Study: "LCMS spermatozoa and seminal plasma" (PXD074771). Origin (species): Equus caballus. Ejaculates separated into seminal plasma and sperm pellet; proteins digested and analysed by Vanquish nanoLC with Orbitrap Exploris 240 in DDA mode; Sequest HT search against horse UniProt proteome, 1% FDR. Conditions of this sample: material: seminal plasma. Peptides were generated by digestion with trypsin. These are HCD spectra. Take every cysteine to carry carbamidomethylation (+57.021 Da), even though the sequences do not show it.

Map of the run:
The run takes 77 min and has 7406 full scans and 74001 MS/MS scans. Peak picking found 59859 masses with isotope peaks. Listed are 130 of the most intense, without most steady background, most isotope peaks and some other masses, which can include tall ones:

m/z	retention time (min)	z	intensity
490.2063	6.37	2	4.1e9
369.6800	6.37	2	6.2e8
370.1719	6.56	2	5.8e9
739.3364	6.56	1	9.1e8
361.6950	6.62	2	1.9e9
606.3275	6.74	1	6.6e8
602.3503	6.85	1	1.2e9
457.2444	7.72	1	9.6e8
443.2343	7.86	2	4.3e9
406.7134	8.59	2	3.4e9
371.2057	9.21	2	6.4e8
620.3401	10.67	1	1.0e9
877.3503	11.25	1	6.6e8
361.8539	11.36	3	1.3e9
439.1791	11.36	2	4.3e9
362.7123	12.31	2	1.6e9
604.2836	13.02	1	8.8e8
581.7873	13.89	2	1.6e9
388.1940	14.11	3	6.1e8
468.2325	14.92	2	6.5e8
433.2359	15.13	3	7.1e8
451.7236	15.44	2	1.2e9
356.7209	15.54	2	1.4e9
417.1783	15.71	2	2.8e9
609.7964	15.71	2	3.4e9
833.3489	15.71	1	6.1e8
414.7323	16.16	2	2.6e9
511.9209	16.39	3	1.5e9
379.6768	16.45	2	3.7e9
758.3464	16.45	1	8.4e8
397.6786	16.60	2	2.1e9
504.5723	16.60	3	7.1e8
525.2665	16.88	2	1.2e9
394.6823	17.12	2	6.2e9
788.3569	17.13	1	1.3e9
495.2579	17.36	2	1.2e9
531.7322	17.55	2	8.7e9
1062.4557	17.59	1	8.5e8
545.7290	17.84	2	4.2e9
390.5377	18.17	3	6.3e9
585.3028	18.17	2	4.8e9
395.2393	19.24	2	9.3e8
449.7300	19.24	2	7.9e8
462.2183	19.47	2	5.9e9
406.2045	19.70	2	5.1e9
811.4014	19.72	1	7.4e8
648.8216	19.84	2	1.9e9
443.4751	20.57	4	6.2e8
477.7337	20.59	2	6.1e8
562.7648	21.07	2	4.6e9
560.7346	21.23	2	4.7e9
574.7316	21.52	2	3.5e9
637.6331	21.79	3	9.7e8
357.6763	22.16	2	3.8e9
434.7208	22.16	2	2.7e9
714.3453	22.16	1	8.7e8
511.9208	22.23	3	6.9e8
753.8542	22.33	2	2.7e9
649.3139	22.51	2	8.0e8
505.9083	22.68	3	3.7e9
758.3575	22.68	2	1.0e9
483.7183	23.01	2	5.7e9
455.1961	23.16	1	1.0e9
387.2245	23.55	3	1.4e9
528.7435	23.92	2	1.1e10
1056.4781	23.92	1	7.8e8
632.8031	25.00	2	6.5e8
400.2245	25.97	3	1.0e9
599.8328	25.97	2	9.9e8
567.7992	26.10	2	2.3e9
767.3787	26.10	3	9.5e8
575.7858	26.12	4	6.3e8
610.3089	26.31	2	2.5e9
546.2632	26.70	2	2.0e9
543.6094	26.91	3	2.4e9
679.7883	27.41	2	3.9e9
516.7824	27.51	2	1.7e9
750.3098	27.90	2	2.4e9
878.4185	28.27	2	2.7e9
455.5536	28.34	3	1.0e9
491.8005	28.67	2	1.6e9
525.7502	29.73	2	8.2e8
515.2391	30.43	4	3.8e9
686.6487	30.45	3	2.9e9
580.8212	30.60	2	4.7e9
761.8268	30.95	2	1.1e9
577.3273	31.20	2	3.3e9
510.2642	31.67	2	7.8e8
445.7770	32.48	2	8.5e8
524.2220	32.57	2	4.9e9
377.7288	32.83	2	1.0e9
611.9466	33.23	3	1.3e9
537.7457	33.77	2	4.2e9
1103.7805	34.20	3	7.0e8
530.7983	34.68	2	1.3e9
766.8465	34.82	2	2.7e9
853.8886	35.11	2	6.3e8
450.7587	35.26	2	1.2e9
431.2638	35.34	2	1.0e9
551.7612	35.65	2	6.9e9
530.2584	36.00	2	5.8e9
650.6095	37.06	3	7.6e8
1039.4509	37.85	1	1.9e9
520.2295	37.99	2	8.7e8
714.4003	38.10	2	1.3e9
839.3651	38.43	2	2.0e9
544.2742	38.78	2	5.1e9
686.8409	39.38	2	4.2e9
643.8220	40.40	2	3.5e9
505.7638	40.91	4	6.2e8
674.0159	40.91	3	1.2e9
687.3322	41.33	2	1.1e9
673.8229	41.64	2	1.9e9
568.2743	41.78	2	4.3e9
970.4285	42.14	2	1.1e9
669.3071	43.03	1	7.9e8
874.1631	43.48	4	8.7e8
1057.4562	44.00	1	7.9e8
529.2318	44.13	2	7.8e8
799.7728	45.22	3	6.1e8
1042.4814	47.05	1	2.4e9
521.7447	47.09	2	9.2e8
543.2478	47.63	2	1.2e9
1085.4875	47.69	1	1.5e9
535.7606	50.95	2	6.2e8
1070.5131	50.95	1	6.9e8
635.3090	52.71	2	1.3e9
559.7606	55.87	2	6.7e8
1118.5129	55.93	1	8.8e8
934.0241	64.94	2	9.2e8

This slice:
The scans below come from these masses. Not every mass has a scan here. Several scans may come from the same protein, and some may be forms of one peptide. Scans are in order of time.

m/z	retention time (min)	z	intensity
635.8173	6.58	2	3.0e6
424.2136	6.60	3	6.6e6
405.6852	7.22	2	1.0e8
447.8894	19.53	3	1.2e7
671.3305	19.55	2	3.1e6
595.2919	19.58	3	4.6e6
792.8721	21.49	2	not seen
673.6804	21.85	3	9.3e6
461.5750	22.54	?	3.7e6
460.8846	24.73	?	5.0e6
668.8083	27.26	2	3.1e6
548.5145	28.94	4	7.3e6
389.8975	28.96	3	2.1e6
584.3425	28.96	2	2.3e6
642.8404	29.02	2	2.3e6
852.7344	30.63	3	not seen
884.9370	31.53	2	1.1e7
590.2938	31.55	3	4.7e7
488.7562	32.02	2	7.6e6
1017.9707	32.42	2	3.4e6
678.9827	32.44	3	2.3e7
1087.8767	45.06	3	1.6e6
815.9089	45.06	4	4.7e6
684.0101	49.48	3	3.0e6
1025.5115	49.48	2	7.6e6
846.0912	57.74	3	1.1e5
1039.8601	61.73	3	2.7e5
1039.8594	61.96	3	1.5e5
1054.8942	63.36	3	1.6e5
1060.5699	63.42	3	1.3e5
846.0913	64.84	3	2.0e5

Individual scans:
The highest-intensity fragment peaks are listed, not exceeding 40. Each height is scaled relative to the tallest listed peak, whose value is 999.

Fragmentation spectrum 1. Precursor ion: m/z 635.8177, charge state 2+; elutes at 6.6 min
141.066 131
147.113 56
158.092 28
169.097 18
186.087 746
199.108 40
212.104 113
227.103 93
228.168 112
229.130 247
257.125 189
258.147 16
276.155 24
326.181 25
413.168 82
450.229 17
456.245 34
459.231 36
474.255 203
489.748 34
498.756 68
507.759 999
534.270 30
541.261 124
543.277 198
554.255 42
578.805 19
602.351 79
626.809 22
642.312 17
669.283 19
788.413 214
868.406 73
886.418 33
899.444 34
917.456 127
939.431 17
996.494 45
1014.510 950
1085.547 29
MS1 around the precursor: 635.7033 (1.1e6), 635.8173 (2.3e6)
Likeliest peptide: GGAAPEGEKPTEK - 99%
From: Hypoxia up-regulated protein 1 (HYOU1, A0A9L0R567)
Identified fragments: 147.113 = y1+, 158.092 = a3+, 169.097 = internal AP, 186.087 = b3+, 199.108 = internal PT, 227.103 = internal PE, 229.130 = a4+, 257.125 = b4+, 258.147 = y2-H2O+, 276.155 = y2+, 413.168 = internal PEGE, 450.229 = y8-H2O++, 456.245 = y4-H2O+, 459.231 = y8++, 474.255 = y4+, 498.756 = y9-H2O++, 507.759 = y9++, 534.270 = y10-H2O++, 541.261 = internal PEGEK, 543.277 = y10++, 554.255 = b12-NH3++, 602.351 = y5+, 626.809 = precursor-H2O++, 669.283 = b8+, 788.413 = y7+, 899.444 = y8-H2O+, 917.456 = y8+, 996.494 = y9-H2O+, 1014.510 = y9+, 1085.547 = y10+

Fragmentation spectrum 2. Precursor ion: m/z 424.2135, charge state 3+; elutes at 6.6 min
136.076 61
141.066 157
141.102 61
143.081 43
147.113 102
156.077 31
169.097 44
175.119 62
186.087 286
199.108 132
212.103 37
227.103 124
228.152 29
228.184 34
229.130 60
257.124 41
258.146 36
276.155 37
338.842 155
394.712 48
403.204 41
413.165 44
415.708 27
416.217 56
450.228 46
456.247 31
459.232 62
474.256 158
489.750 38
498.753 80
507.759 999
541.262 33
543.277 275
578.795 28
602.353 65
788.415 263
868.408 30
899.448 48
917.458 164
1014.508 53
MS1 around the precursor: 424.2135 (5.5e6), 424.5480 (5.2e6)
The same neutral mass as scan 1, in a different charge state and at about the same time. The peaks in common include scan 1's y4+, y5+, y7+, y8+, y8++, y9+, y9++ and y10++.
Likeliest peptide: GGAAPEGEKPTEK - 99%
From: Hypoxia up-regulated protein 1 (HYOU1, A0A9L0R567)
Identified fragments: 141.102 = internal AP-CO, 143.081 = internal AA, 147.113 = y1+, 169.097 = internal AP, 186.087 = b3+, 199.108 = internal PT, 227.103 = internal PE, 229.130 = a4+, 257.124 = b4+, 258.146 = y2-H2O+, 276.155 = y2+, 394.712 = y7++, 413.165 = internal PEGE, 450.228 = y8-H2O++, 456.247 = y4-H2O+, 459.232 = y8++, 474.256 = y4+, 498.753 = y9-H2O++, 507.759 = y9++, 541.262 = internal PEGEK, 543.277 = y10++, 578.795 = y11++, 602.353 = y5+, 788.415 = y7+, 899.448 = y8-H2O+, 917.458 = y8+, 1014.508 = y9+

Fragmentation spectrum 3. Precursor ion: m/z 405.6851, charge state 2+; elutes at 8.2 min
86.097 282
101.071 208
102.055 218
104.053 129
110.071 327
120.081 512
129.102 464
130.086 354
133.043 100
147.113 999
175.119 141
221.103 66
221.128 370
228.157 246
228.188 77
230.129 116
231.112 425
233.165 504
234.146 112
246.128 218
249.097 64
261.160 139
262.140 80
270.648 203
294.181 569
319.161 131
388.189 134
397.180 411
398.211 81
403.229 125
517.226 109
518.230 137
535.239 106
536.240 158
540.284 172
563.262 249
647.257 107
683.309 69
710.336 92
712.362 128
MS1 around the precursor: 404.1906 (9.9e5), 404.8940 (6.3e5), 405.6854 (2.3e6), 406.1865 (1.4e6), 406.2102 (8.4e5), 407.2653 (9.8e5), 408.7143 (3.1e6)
Likeliest peptide: unidentified

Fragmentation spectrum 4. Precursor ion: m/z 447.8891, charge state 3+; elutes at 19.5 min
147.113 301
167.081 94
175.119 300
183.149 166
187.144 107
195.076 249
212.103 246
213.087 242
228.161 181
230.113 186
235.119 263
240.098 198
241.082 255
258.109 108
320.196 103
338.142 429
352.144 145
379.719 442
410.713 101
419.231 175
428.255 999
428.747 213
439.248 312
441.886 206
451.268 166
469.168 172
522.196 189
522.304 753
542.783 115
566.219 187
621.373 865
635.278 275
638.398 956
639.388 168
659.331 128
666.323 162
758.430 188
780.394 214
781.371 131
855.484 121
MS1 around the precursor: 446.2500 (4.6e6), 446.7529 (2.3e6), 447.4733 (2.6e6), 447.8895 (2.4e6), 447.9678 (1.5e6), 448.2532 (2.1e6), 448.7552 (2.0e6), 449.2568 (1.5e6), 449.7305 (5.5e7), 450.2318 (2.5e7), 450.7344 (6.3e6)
Likeliest peptide: QEDNPHVALYR - 99%
From: Hypoxia up-regulated protein 1 (HYOU1, A0A9L0R567)
Identified fragments: 175.119 = y1+, 212.103 = internal NP, 230.113 = a2+, 235.119 = internal PH, 240.098 = b2-H2O+, 241.082 = b2-NH3+, 258.109 = b2+, 352.144 = b6-H2O++, 379.719 = y6++, 441.886 = precursor-H2O+++, 451.268 = y3+, 469.168 = b4-H2O+, 522.304 = y4+, 542.783 = y9++, 566.219 = b5-H2O+, 621.373 = y5+, 758.430 = y6+, 855.484 = y7+

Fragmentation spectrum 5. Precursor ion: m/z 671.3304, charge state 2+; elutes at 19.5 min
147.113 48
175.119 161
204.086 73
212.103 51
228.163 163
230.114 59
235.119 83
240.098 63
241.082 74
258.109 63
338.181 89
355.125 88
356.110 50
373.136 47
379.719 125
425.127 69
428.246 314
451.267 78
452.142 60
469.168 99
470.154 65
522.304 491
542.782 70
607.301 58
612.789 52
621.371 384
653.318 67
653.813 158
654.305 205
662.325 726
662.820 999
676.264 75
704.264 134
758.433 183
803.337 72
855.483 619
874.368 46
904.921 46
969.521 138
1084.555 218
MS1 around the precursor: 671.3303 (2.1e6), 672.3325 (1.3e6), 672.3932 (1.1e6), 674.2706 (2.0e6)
The same neutral mass as scan 4, in a different charge state and at about the same time. The peaks in common include that scan's y1+, y3+, y4+, y5+, y6+, y6++, y7+ and y9++.
Likeliest peptide: QEDNPHVALYR - 99%
From: Hypoxia up-regulated protein 1 (HYOU1, A0A9L0R567)
Identified fragments: 175.119 = y1+, 212.103 = internal NP, 230.114 = a2+, 235.119 = internal PH, 240.098 = b2-H2O+, 241.082 = b2-NH3+, 258.109 = b2+, 338.181 = y2+, 355.125 = b3-H2O+, 356.110 = b3-NH3+, 373.136 = b3+, 379.719 = y6++, 428.246 = y7++, 451.267 = y3+, 469.168 = b4-H2O+, 470.154 = b4-NH3+, 522.304 = y4+, 542.782 = y9++, 607.301 = y10++, 621.371 = y5+, 662.325 = precursor-H2O++, 662.820 = precursor-NH3++, 704.264 = b6-NH3+, 758.433 = y6+, 803.337 = b7-NH3+, 855.483 = y7+, 874.368 = b8-NH3+, 969.521 = y8+, 1084.555 = y9+

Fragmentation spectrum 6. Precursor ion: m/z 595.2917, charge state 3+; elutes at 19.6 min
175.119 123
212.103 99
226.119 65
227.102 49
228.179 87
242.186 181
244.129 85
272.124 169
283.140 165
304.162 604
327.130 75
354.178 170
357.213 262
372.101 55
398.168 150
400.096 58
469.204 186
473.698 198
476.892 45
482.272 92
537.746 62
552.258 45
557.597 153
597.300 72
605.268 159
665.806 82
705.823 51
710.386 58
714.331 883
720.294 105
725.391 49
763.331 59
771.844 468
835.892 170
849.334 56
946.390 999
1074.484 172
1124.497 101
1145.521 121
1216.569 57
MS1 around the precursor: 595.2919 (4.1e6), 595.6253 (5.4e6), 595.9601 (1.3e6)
Likeliest peptide: IKDPNAAKPEDWDER - 99%
From: Calreticulin (A0A9L0RBQ7)
Identified fragments: 175.119 = y1+, 212.103 = internal PN, 227.102 = internal PE, 242.186 = b2+, 244.129 = internal KD, 283.140 = internal PNA, 304.162 = y2+, 327.130 = internal DPN, 354.178 = internal PNAA, 357.213 = b3+, 398.168 = internal DPNA, 473.698 = y7++, 482.272 = internal PNAAK, 537.746 = y8++, 557.597 = y14+++, 605.268 = y4+, 665.806 = y11++, 705.823 = y12-NH3++, 710.386 = b7+, 714.331 = y12++, 720.294 = y5+, 763.331 = y13-NH3++, 771.844 = y13++, 835.892 = y14++, 849.334 = y6+, 946.390 = y7+, 1074.484 = y8+, 1145.521 = y9+, 1216.569 = y10+

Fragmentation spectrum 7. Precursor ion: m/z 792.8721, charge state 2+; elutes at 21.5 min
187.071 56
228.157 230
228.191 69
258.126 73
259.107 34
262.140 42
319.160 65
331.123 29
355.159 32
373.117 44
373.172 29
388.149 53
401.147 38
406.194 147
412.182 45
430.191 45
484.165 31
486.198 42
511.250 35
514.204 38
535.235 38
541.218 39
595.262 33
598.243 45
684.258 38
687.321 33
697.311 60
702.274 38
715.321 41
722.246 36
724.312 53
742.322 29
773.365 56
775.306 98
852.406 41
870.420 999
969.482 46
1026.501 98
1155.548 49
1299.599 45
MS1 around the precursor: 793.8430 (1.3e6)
Likeliest peptide: GEVGSEGVPPAAEEEK - 90%
From: Hypoxia up-regulated protein 1 (HYOU1, A0A9L0R567)
Identified fragments: 187.071 = b2+, 331.123 = internal GSEG, 373.172 = internal EVGS, 412.182 = b5-H2O+, 430.191 = b5+, 541.218 = b6-H2O+, 598.243 = b7-H2O+, 697.311 = b8-H2O+, 715.321 = b8+, 773.365 = y7+, 852.406 = y8-H2O+, 870.420 = y8+, 969.482 = y9+, 1026.501 = y10+, 1155.548 = y11+, 1299.599 = y13+

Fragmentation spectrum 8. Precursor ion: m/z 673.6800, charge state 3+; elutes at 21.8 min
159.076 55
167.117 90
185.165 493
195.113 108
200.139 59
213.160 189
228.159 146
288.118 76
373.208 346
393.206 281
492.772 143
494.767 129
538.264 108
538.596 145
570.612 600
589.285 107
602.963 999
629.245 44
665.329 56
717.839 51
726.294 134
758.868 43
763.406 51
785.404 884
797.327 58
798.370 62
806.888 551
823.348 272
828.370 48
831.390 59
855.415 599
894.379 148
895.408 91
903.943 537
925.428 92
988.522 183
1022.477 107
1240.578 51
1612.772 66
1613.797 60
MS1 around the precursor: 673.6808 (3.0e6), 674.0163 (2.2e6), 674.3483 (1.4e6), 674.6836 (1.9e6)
Likeliest peptide: VIPPPGETEDAKPVSEPEK - 90%
From: Hypoxia up-regulated protein 1 (HYOU1, A0A9L0R567)
Identified fragments: 167.117 = internal PP-CO, 185.165 = a2+, 195.113 = internal PP, 200.139 = internal AK, 213.160 = b2+, 288.118 = internal GET, 373.208 = y3+, 393.206 = y7++, 492.772 = y9++, 570.612 = y16+++, 589.285 = y5+, 602.963 = y17+++, 629.245 = internal PGETED, 665.329 = y12++, 785.404 = y7+, 798.370 = y15-NH3++, 806.888 = y15++, 855.415 = y16++, 903.943 = y17++, 1612.772 = y15+

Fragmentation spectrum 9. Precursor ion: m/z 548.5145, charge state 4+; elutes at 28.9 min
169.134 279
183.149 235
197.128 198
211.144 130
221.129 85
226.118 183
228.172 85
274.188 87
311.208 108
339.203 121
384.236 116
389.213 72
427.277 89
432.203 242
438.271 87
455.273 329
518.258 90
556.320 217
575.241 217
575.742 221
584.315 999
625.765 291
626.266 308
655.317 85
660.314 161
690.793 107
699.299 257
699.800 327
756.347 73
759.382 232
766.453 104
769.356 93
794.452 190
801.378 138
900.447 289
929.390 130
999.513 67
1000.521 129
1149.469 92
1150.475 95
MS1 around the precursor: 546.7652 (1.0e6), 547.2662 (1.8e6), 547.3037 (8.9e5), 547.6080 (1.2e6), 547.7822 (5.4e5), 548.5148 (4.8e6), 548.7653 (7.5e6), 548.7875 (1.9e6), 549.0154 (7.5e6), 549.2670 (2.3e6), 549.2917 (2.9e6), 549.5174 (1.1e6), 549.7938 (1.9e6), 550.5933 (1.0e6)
Likeliest peptide: RGVAAEPLFTGYCNHEDRV - 99%
From: Beta-hexosaminidase (HEXB, F6VE62)
Identified fragments: 183.149 = internal PL-CO, 211.144 = internal PL, 274.188 = y2+, 384.236 = b4+, 389.213 = y3+, 427.277 = a5+, 455.273 = b5+, 518.258 = y4+, 556.320 = a6+, 575.241 = y9++, 575.742 = y9++ 13C, 584.315 = b6+, 625.765 = y10++, 626.266 = y10++ 13C, 655.317 = y5+, 690.793 = y11-NH3++, 699.299 = y11++, 699.800 = y11++ 13C, 766.453 = a8+, 769.356 = y6+, 794.452 = b8+, 929.390 = y7+, 1149.469 = y9+, 1150.475 = y9+ 13C

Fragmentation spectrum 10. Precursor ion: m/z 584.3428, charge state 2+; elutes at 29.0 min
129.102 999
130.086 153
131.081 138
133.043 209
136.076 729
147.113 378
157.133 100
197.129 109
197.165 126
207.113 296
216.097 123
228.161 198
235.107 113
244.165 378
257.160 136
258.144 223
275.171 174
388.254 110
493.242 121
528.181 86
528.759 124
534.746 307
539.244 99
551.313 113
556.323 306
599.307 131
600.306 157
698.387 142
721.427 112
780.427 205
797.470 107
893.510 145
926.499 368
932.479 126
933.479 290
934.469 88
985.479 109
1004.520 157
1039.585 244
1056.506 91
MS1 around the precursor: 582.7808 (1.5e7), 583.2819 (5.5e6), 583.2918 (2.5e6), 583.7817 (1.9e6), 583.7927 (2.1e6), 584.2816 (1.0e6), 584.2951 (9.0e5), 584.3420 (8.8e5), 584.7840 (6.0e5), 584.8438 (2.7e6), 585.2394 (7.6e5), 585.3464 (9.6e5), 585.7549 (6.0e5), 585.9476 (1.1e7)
Likeliest peptide: KLEVFYIQK - 99%
From: Beta-hexosaminidase (HEXB, F6VE62)
Identified fragments: 129.102 = y1-H2O+, 130.086 = y1-NH3+, 136.076 = immonium Y, 147.113 = y1+, 257.160 = y2-H2O+, 258.144 = y2-NH3+, 275.171 = y2+, 388.254 = y3+, 551.313 = y4+, 698.387 = y5+, 780.427 = b6+, 893.510 = b7+, 926.499 = y7+, 1039.585 = y8+

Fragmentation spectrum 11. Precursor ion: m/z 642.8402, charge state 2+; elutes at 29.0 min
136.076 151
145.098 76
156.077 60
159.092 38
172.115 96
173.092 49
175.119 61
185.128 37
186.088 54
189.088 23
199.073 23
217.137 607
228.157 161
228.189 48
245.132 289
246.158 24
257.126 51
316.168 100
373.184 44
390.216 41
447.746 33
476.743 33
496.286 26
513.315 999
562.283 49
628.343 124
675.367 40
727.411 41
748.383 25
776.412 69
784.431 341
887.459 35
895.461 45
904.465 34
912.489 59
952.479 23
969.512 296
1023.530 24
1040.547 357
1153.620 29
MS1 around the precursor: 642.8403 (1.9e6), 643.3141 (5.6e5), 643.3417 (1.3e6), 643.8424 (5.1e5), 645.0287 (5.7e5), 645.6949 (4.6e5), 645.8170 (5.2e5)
Likeliest peptide: MLAGQGVDPGLAR - 99%
From: Thymidine phosphorylase (TYMP, A0A9L0T2D6)
Identified fragments: 175.119 = y1+, 185.128 = internal LA, 186.088 = internal GQ, 217.137 = a2+, 245.132 = b2+, 246.158 = y2+, 257.126 = internal AGQ, 316.168 = b3+, 447.746 = y9-H2O++, 476.743 = y10-NH3++, 496.286 = y5-NH3+, 513.315 = y5+, 628.343 = y6+, 727.411 = y7+, 784.431 = y8+, 895.461 = y9-NH3+, 912.489 = y9+, 952.479 = y10-NH3+, 969.512 = y10+, 1023.530 = y11-NH3+, 1040.547 = y11+

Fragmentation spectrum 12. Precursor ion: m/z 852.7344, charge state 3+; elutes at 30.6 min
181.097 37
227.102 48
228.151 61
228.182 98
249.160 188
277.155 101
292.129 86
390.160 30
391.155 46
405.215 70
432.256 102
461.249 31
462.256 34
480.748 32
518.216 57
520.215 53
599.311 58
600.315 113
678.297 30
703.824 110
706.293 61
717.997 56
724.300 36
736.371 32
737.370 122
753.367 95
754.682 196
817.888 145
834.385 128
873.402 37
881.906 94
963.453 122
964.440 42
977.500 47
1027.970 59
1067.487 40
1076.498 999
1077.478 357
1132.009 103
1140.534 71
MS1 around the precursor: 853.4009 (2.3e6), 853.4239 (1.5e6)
Likeliest peptide: LYQPEYQEVSTEEQREDISGR - 99%
From: Hypoxia up-regulated protein 1 (HYOU1, A0A9L0R567)
Identified fragments: 227.102 = internal PE, 249.160 = a2+, 277.155 = b2+, 292.129 = internal YQ, 405.215 = b3+, 432.256 = y4+, 480.748 = y8++, 703.824 = y12++, 717.997 = y18+++, 753.367 = y13++, 817.888 = y14++, 873.402 = y15-NH3++, 881.906 = y15++, 963.453 = y16++, 1027.970 = y17++, 1067.487 = y18-H2O++, 1076.498 = y18++, 1132.009 = y19-NH3++, 1140.534 = y19++

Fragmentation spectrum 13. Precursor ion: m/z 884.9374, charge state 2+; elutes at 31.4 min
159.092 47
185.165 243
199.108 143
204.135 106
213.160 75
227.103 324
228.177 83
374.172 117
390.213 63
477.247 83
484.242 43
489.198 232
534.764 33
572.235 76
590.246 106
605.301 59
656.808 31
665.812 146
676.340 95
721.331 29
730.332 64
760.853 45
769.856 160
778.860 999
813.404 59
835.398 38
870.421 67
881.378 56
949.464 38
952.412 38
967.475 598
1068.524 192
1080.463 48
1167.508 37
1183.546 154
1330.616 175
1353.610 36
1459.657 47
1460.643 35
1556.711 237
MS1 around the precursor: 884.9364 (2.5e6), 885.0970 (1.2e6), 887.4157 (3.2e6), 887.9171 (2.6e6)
Likeliest peptide: VIPEFDTPGHAQSWGK - 99%
From: Beta-hexosaminidase (HEXB, F6VE62)
Identified fragments: 159.092 = immonium W, 185.165 = a2+, 199.108 = internal TP, 204.135 = y2+, 213.160 = b2+, 227.103 = internal PE, 374.172 = internal PEF, 390.213 = y3+, 477.247 = y4+, 484.242 = y9++, 489.198 = internal PEFD, 534.764 = y10++, 590.246 = internal PEFDT, 605.301 = y5+, 656.808 = y12-H2O++, 665.812 = y12++, 676.340 = y6+, 721.331 = y13-H2O++, 730.332 = y13++, 769.856 = y14-H2O++, 778.860 = y14++, 813.404 = y7+, 835.398 = y15++, 870.421 = y8+, 949.464 = y9-H2O+, 967.475 = y9+, 1068.524 = y10+, 1183.546 = y11+, 1330.616 = y12+, 1459.657 = y13+, 1556.711 = y14+

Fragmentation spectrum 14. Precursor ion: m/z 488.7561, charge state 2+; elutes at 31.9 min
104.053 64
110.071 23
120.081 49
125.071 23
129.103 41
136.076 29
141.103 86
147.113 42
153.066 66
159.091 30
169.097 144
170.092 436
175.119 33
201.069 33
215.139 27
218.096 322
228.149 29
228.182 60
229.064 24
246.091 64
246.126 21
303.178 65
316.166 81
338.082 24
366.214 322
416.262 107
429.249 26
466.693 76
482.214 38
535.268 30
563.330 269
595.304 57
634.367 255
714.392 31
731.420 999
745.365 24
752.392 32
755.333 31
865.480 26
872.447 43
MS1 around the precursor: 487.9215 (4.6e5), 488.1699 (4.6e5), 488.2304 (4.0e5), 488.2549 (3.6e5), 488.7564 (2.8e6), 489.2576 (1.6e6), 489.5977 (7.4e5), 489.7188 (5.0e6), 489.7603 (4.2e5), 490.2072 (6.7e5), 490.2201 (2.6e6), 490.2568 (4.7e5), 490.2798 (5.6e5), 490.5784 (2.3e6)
Likeliest peptide: NMPAFLAGR - 99%
From: Annexin (ANXA3, A0A9L0RNG0)
Identified fragments: 104.053 = immonium M, 120.081 = immonium F, 141.103 = internal PA-CO, 169.097 = internal PA, 175.119 = y1+, 218.096 = a2+, 229.064 = b2-NH3+, 246.091 = b2+, 303.178 = y3+, 316.166 = internal PAF, 366.214 = y7++, 416.262 = y4+, 429.249 = internal PAFL, 563.330 = y5+, 634.367 = y6+, 714.392 = y7-NH3+, 731.420 = y7+, 745.365 = b7+

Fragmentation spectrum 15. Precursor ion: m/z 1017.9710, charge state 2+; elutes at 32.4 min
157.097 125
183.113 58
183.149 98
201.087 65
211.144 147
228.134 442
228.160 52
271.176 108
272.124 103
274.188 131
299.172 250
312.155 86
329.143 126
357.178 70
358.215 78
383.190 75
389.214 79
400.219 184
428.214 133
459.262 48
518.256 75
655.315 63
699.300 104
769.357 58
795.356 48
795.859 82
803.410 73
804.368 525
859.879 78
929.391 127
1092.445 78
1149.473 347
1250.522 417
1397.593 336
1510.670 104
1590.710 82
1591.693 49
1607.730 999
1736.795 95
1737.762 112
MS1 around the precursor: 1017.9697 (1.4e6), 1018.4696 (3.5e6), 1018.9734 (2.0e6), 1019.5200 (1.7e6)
Against scan 9, the neutral mass is about 156.10 Da lighter. The peaks in common include scan 9's y2+, y3+, y4+, y5+, y6+, y7+, y9+ and y11++. Shifted by that mass: that scan's b4+ to 228.134 (b3+ here), b5+ to 299.172 (b4+ here), b6+ to 428.214 (b5+ here).
Likeliest peptide: GVAAEPLFTGYCNHEDRV - 99%
From: Beta-hexosaminidase (HEXB, F6VE62)
Identified fragments: 157.097 = b2+, 183.149 = internal PL-CO, 201.087 = internal AE, 211.144 = internal PL, 228.134 = b3+, 271.176 = a4+, 272.124 = internal AAE, 274.188 = y2+, 299.172 = b4+, 358.215 = internal PLF, 389.214 = y3+, 400.219 = a5+, 428.214 = b5+, 459.262 = internal PLFT, 518.256 = y4+, 655.315 = y5+, 699.300 = y11++, 769.357 = y6+, 795.356 = y13-H2O++, 795.859 = y13-NH3++, 804.368 = y13++, 859.879 = y14-H2O++, 929.391 = y7+, 1092.445 = y8+, 1149.473 = y9+, 1250.522 = y10+, 1397.593 = y11+, 1510.670 = y12+, 1590.710 = y13-NH3+, 1607.730 = y13+

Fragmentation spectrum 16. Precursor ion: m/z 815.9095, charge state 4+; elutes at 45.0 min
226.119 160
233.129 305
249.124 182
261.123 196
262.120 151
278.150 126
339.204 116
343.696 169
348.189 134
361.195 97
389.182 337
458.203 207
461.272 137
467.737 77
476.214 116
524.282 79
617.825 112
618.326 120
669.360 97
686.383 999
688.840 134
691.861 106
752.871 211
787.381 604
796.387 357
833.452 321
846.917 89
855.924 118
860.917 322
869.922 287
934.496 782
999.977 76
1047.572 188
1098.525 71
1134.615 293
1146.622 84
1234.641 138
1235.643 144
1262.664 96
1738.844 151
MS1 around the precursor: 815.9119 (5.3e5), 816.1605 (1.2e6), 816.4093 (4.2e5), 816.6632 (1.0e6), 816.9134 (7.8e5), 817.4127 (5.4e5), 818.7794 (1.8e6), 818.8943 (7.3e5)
Likeliest peptide: FNVLHWHIVDDQSFPYQSITFPQLSNK - 99%
From: Beta-hexosaminidase (HEXB, F6VE62)
Identified fragments: 226.119 = internal PQ, 233.129 = internal PY-CO, 249.124 = internal TF, 261.123 = internal PY, 262.120 = b2+, 339.204 = internal PQL, 343.696 = y6++, 348.189 = y3+, 389.182 = internal PYQ, 461.272 = y4+, 467.737 = b7++, 476.214 = internal PYQS, 524.282 = b8++, 669.360 = y6-NH3+, 686.383 = y6+, 688.840 = b11++, 752.871 = b12++, 787.381 = b13-H2O++, 796.387 = b13++, 833.452 = y7+, 860.917 = b14-H2O++, 869.922 = b14++, 934.496 = y8+, 999.977 = b16++, 1098.525 = b18-H2O++, 1134.615 = y10+, 1146.622 = b9+, 1262.664 = y11+, 1738.844 = b14+

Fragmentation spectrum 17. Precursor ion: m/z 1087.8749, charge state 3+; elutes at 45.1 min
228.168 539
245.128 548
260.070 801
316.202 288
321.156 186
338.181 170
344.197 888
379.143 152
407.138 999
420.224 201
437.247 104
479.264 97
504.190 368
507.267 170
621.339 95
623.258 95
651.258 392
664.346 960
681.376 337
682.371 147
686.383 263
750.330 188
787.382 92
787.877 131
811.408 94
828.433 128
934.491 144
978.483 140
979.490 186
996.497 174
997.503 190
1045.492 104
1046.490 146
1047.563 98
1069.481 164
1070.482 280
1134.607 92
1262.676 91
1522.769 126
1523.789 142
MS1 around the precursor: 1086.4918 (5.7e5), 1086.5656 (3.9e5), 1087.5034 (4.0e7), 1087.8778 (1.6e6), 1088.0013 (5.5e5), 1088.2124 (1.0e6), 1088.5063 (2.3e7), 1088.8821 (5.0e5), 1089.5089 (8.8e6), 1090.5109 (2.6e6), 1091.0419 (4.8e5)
Likeliest peptide: FN(deam)VLHWHIVDDQSFPYQSITFPQLSNK - 30%; or FNVLHWHIVDDQSFPYQSITFPQLSNK picked at isotope +1 - 20%; or FNVLHWHIVDDQ(deam)SFPYQSITFPQLSNK - 5%
From: Beta-hexosaminidase (HEXB, F6VE62), if the peptide is right
Identified fragments under the best match: 686.383 = y6+, 787.877 = b13-H2O++, 934.491 = y8+, 1047.563 = y9+, 1134.607 = y10+, 1262.676 = y11+, 1522.769 = y13+

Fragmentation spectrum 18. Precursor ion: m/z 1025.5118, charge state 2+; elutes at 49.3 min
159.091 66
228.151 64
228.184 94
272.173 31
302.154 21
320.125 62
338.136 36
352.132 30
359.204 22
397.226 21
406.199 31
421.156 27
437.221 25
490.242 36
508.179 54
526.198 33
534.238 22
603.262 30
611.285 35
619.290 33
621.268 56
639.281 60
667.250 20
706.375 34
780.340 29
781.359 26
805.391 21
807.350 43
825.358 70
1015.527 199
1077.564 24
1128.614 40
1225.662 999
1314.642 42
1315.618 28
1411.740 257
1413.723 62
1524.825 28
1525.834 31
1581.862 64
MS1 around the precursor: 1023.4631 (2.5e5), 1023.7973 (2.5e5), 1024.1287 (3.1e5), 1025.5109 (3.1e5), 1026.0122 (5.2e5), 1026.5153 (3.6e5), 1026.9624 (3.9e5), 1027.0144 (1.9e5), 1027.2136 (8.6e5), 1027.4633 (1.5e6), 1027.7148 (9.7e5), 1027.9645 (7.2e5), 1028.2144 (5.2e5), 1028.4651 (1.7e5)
Likeliest peptide: SSYMGLWPLPLSVEMSPR - 99%
From: Beta-hexosaminidase (HEXB, F6VE62)
Identified fragments: 159.091 = immonium W, 272.173 = y2+, 302.154 = internal MGL, 320.125 = b3-H2O+, 338.136 = b3+, 352.132 = internal YMG, 359.204 = y3+, 397.226 = internal LWP, 490.242 = y4+, 526.198 = b5+, 611.285 = a6+, 619.290 = y5+, 621.268 = b6-H2O+, 639.281 = b6+, 706.375 = y12++, 805.391 = y7+, 807.350 = b7-H2O+, 825.358 = b7+, 1015.527 = y9+, 1128.614 = y10+, 1225.662 = y11+, 1314.642 = b12-H2O+, 1411.740 = y12+, 1413.723 = b13-H2O+, 1524.825 = y13+, 1525.834 = y13+ 13C, 1581.862 = y14+

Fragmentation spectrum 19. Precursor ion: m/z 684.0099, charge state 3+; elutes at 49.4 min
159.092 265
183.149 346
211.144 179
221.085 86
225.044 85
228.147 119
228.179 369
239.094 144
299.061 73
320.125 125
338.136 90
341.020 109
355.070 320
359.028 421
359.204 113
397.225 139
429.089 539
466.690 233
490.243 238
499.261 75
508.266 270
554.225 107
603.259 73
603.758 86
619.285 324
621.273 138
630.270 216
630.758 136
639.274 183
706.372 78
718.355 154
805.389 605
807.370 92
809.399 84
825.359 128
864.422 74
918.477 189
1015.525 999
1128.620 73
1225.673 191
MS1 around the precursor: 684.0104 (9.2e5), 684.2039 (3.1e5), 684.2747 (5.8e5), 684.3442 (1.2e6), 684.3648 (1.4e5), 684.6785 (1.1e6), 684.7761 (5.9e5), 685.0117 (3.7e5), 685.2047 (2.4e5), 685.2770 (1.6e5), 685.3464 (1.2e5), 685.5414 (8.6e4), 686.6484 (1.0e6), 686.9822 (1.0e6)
The same neutral mass as scan 18, in a different charge state and at about the same time. Recurring here: that scan's y3+, y4+, y5+, y7+, y9+, y10+, y11+ and y12++.
Likeliest peptide: SSYMGLWPLPLSVEMSPR - 99%
From: Beta-hexosaminidase (HEXB, F6VE62)
Identified fragments: 159.092 = immonium W, 183.149 = internal PL-CO, 211.144 = internal PL, 320.125 = b3-H2O+, 338.136 = b3+, 359.204 = y3+, 397.225 = internal LWP, 490.243 = y4+, 499.261 = y9-H2O++, 508.266 = y9++, 619.285 = y5+, 621.273 = b6-H2O+, 639.274 = b6+, 706.372 = y12++, 718.355 = y6+, 805.389 = y7+, 825.359 = b7+, 918.477 = y8+, 1015.525 = y9+, 1128.620 = y10+, 1225.673 = y11+

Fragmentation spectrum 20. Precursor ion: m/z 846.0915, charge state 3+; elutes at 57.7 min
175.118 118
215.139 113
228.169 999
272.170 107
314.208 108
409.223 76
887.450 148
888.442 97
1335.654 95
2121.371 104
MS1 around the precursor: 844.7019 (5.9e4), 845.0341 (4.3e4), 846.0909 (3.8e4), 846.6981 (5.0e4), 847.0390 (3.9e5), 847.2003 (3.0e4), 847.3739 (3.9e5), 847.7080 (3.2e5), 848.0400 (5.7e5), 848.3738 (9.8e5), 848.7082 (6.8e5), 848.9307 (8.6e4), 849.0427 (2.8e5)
Likeliest peptide: TLVIGGEACLWGEYVDATNLTPR picked at isotope +1 - 90%
From: Beta-hexosaminidase (HEXB, F6VE62)
Identified fragments: 175.118 = y1+, 215.139 = b2+, 272.170 = y2+, 314.208 = b3+, 887.450 = y8+, 1335.654 = y12+

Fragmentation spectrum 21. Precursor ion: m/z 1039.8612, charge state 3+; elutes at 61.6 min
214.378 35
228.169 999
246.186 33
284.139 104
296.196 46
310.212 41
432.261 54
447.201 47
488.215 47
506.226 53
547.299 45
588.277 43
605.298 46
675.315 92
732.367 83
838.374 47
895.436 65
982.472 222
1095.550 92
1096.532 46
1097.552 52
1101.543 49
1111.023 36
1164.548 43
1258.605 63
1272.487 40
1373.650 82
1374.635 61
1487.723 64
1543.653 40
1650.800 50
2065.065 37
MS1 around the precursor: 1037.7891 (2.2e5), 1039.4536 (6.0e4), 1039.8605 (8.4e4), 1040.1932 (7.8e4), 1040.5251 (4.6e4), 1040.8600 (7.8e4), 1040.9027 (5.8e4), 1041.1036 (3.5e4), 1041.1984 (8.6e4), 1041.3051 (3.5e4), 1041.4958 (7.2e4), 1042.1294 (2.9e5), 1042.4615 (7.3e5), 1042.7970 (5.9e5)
Likeliest peptide: VTAEGFPVLLSAPWYLDYISYGQDWVK - 90%
From: Beta-hexosaminidase (HEXB, F6VE62)
Identified fragments: 246.186 = y2+, 310.212 = internal PVL, 432.261 = y3+, 547.299 = y4+, 605.298 = b6+, 675.315 = internal PWYLD, 732.367 = y6+, 895.436 = y7+, 982.472 = y8+, 1095.550 = y9+, 1258.605 = y10+, 1373.650 = y11+

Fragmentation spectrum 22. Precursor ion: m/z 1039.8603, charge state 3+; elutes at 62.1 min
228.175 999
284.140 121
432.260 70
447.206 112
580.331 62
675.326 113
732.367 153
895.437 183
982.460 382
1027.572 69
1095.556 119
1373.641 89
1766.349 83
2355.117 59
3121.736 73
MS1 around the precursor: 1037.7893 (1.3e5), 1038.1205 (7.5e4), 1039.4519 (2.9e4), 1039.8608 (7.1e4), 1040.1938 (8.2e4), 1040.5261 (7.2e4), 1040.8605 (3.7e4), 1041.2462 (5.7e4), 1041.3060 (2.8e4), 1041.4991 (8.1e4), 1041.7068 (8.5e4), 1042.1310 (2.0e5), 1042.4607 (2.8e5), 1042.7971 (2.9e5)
The same precursor as scan 21. The peaks in common include scan 21's y3+, y6+, y7+, y8+, y9+ and y11+.
Likeliest peptide: VTAEGFPVLLSAPWYLDYISYGQDWVK - 90%
From: Beta-hexosaminidase (HEXB, F6VE62)
Identified fragments: 432.260 = y3+, 732.367 = y6+, 895.437 = y7+, 982.460 = y8+, 1027.572 = b10+, 1095.556 = y9+, 1373.641 = y11+

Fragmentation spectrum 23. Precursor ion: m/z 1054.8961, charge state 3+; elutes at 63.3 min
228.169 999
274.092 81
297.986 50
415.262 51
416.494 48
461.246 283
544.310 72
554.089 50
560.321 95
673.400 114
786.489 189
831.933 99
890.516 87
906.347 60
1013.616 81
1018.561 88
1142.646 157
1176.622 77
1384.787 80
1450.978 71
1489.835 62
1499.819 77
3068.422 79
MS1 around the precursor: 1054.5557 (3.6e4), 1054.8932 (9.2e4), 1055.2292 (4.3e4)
Likeliest peptide: VPGPVQQALQSAQMNLDEIEQVILVGGATR picked at isotope +1 - 90%
From: Hypoxia up-regulated protein 1 (HYOU1, A0A9L0R567)
Identified fragments: 461.246 = y5+, 560.321 = y6+, 673.400 = y7+, 786.489 = y8+, 890.516 = b9+, 1013.616 = y10+, 1018.561 = b10+, 1142.646 = y11+, 1176.622 = b12+, 1384.787 = y13+, 1499.819 = y14+

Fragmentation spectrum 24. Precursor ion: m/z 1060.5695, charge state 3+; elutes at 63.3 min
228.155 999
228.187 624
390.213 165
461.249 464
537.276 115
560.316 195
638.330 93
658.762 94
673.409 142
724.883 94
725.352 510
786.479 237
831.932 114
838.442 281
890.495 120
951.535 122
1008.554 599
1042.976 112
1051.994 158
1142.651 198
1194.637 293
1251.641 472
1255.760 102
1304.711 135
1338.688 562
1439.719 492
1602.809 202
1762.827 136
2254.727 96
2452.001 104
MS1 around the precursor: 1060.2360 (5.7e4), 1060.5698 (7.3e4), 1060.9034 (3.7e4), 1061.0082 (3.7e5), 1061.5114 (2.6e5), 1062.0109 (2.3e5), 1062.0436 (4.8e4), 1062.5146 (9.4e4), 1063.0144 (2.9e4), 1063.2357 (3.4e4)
Likeliest peptide: VPGPVQQALQSAQM(ox)NLDEIEQVILVGGATR picked at isotope +2 - 70%; or VP(ox)GPVQQALQSAQMNLDEIEQVILVGGATR picked at isotope +2 - 10%; or VPGPVQQALQSAQM(ox)N(deam)LDEIEQVILVGGATR picked at isotope +1 - 5%
From: Hypoxia up-regulated protein 1 (HYOU1, A0A9L0R567)
Identified fragments under the best match: 461.249 = y5+, 560.316 = y6+, 673.409 = y7+, 786.479 = y8+, 890.495 = b9+, 1142.651 = y11+, 1255.760 = y12+, 1304.711 = b13+

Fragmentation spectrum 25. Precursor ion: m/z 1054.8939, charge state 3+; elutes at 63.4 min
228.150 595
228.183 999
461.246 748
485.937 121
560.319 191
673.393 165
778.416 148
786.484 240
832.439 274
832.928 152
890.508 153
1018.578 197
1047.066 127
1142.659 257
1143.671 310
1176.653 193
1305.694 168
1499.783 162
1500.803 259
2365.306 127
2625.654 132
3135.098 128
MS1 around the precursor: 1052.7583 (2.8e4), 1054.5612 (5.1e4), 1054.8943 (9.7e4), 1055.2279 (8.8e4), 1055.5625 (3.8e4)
Likeliest peptide: VPGPVQQALQSAQMNLDEIEQVILVGGATR picked at isotope +1 - 90%
From: Hypoxia up-regulated protein 1 (HYOU1, A0A9L0R567)
Identified fragments: 461.246 = y5+, 560.319 = y6+, 673.393 = y7+, 786.484 = y8+, 890.508 = b9+, 1018.578 = b10+, 1142.659 = y11+, 1143.671 = y11+ 13C, 1176.653 = b12+, 1499.783 = y14+

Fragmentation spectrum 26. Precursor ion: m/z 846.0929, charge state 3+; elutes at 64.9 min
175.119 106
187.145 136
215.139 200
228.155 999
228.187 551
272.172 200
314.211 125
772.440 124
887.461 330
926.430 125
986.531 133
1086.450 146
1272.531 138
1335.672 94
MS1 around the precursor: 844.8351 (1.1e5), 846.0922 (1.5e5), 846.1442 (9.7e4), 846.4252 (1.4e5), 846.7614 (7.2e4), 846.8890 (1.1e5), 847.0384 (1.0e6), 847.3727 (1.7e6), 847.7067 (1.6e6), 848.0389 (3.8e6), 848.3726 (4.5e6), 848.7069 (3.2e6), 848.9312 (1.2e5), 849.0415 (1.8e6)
Likeliest peptide: TLVIGGEACLWGEYVDATNLTPR picked at isotope +1 - 90%
From: Beta-hexosaminidase (HEXB, F6VE62)
Identified fragments: 175.119 = y1+, 187.145 = a2+, 215.139 = b2+, 272.172 = y2+, 314.211 = b3+, 772.440 = y7+, 887.461 = y8+, 986.531 = y9+, 1335.672 = y12+

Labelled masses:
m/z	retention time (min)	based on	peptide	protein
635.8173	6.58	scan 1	GGAAPEGEKPTEK	HYOU1
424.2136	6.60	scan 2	GGAAPEGEKPTEK	HYOU1
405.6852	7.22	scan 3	no label	-
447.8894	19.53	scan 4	QEDNPHVALYR	HYOU1
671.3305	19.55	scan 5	QEDNPHVALYR	HYOU1
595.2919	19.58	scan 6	IKDPNAAKPEDWDER	Calreticulin (A0A9L0RBQ7)
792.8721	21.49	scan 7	GEVGSEGVPPAAEEEK	HYOU1
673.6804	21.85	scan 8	VIPPPGETEDAKPVSEPEK	HYOU1
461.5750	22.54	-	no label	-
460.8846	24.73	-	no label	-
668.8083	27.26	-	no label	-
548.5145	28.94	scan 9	RGVAAEPLFTGYCNHEDRV	HEXB
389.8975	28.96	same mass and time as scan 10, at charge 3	KLEVFYIQK	HEXB
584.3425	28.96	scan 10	KLEVFYIQK	HEXB
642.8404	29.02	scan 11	MLAGQGVDPGLAR	TYMP
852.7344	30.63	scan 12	LYQPEYQEVSTEEQREDISGR	HYOU1
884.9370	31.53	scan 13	VIPEFDTPGHAQSWGK	HEXB
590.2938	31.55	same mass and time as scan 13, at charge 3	VIPEFDTPGHAQSWGK	HEXB
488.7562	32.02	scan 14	NMPAFLAGR	ANXA3
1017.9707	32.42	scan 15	GVAAEPLFTGYCNHEDRV	HEXB
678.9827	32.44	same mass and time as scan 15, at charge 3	GVAAEPLFTGYCNHEDRV	HEXB
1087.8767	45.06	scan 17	FN(deam)VLHWHIVDDQSFPYQSITFPQLSNK (only a guess)	HEXB, if the peptide is right
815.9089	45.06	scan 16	FNVLHWHIVDDQSFPYQSITFPQLSNK	HEXB
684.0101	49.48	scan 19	SSYMGLWPLPLSVEMSPR	HEXB
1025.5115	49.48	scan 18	SSYMGLWPLPLSVEMSPR	HEXB
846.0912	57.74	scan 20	TLVIGGEACLWGEYVDATNLTPR picked at isotope +1	HEXB
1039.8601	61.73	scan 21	VTAEGFPVLLSAPWYLDYISYGQDWVK	HEXB
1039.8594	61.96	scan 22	VTAEGFPVLLSAPWYLDYISYGQDWVK	HEXB
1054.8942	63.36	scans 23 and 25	VPGPVQQALQSAQMNLDEIEQVILVGGATR picked at isotope +1	HYOU1
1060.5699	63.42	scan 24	VPGPVQQALQSAQM(ox)NLDEIEQVILVGGATR picked at isotope +2 (modification uncertain)	HYOU1
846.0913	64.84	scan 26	TLVIGGEACLWGEYVDATNLTPR picked at isotope +1	HEXB

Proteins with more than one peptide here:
- Scans 1, 2, 4, 5, 7, 8, 12, 23, 24 and 25: 6 peptides of Hypoxia up-regulated protein 1 (HYOU1, A0A9L0R567). These scans cover residues 116-126, 368-397, 652-664, 679-694, 763-783 and 950-968 of its 1007 residues.
- Scans 9, 10, 13, 15, 16, 18, 19, 20, 21, 22 and 26: 8 peptides of Beta-hexosaminidase (HEXB, F6VE62). These scans cover residues 28-45, 212-238, 266-281, 363-371, 417-443, 460-482 and 520-538 of its 538 residues. Scan 17 may belong here too.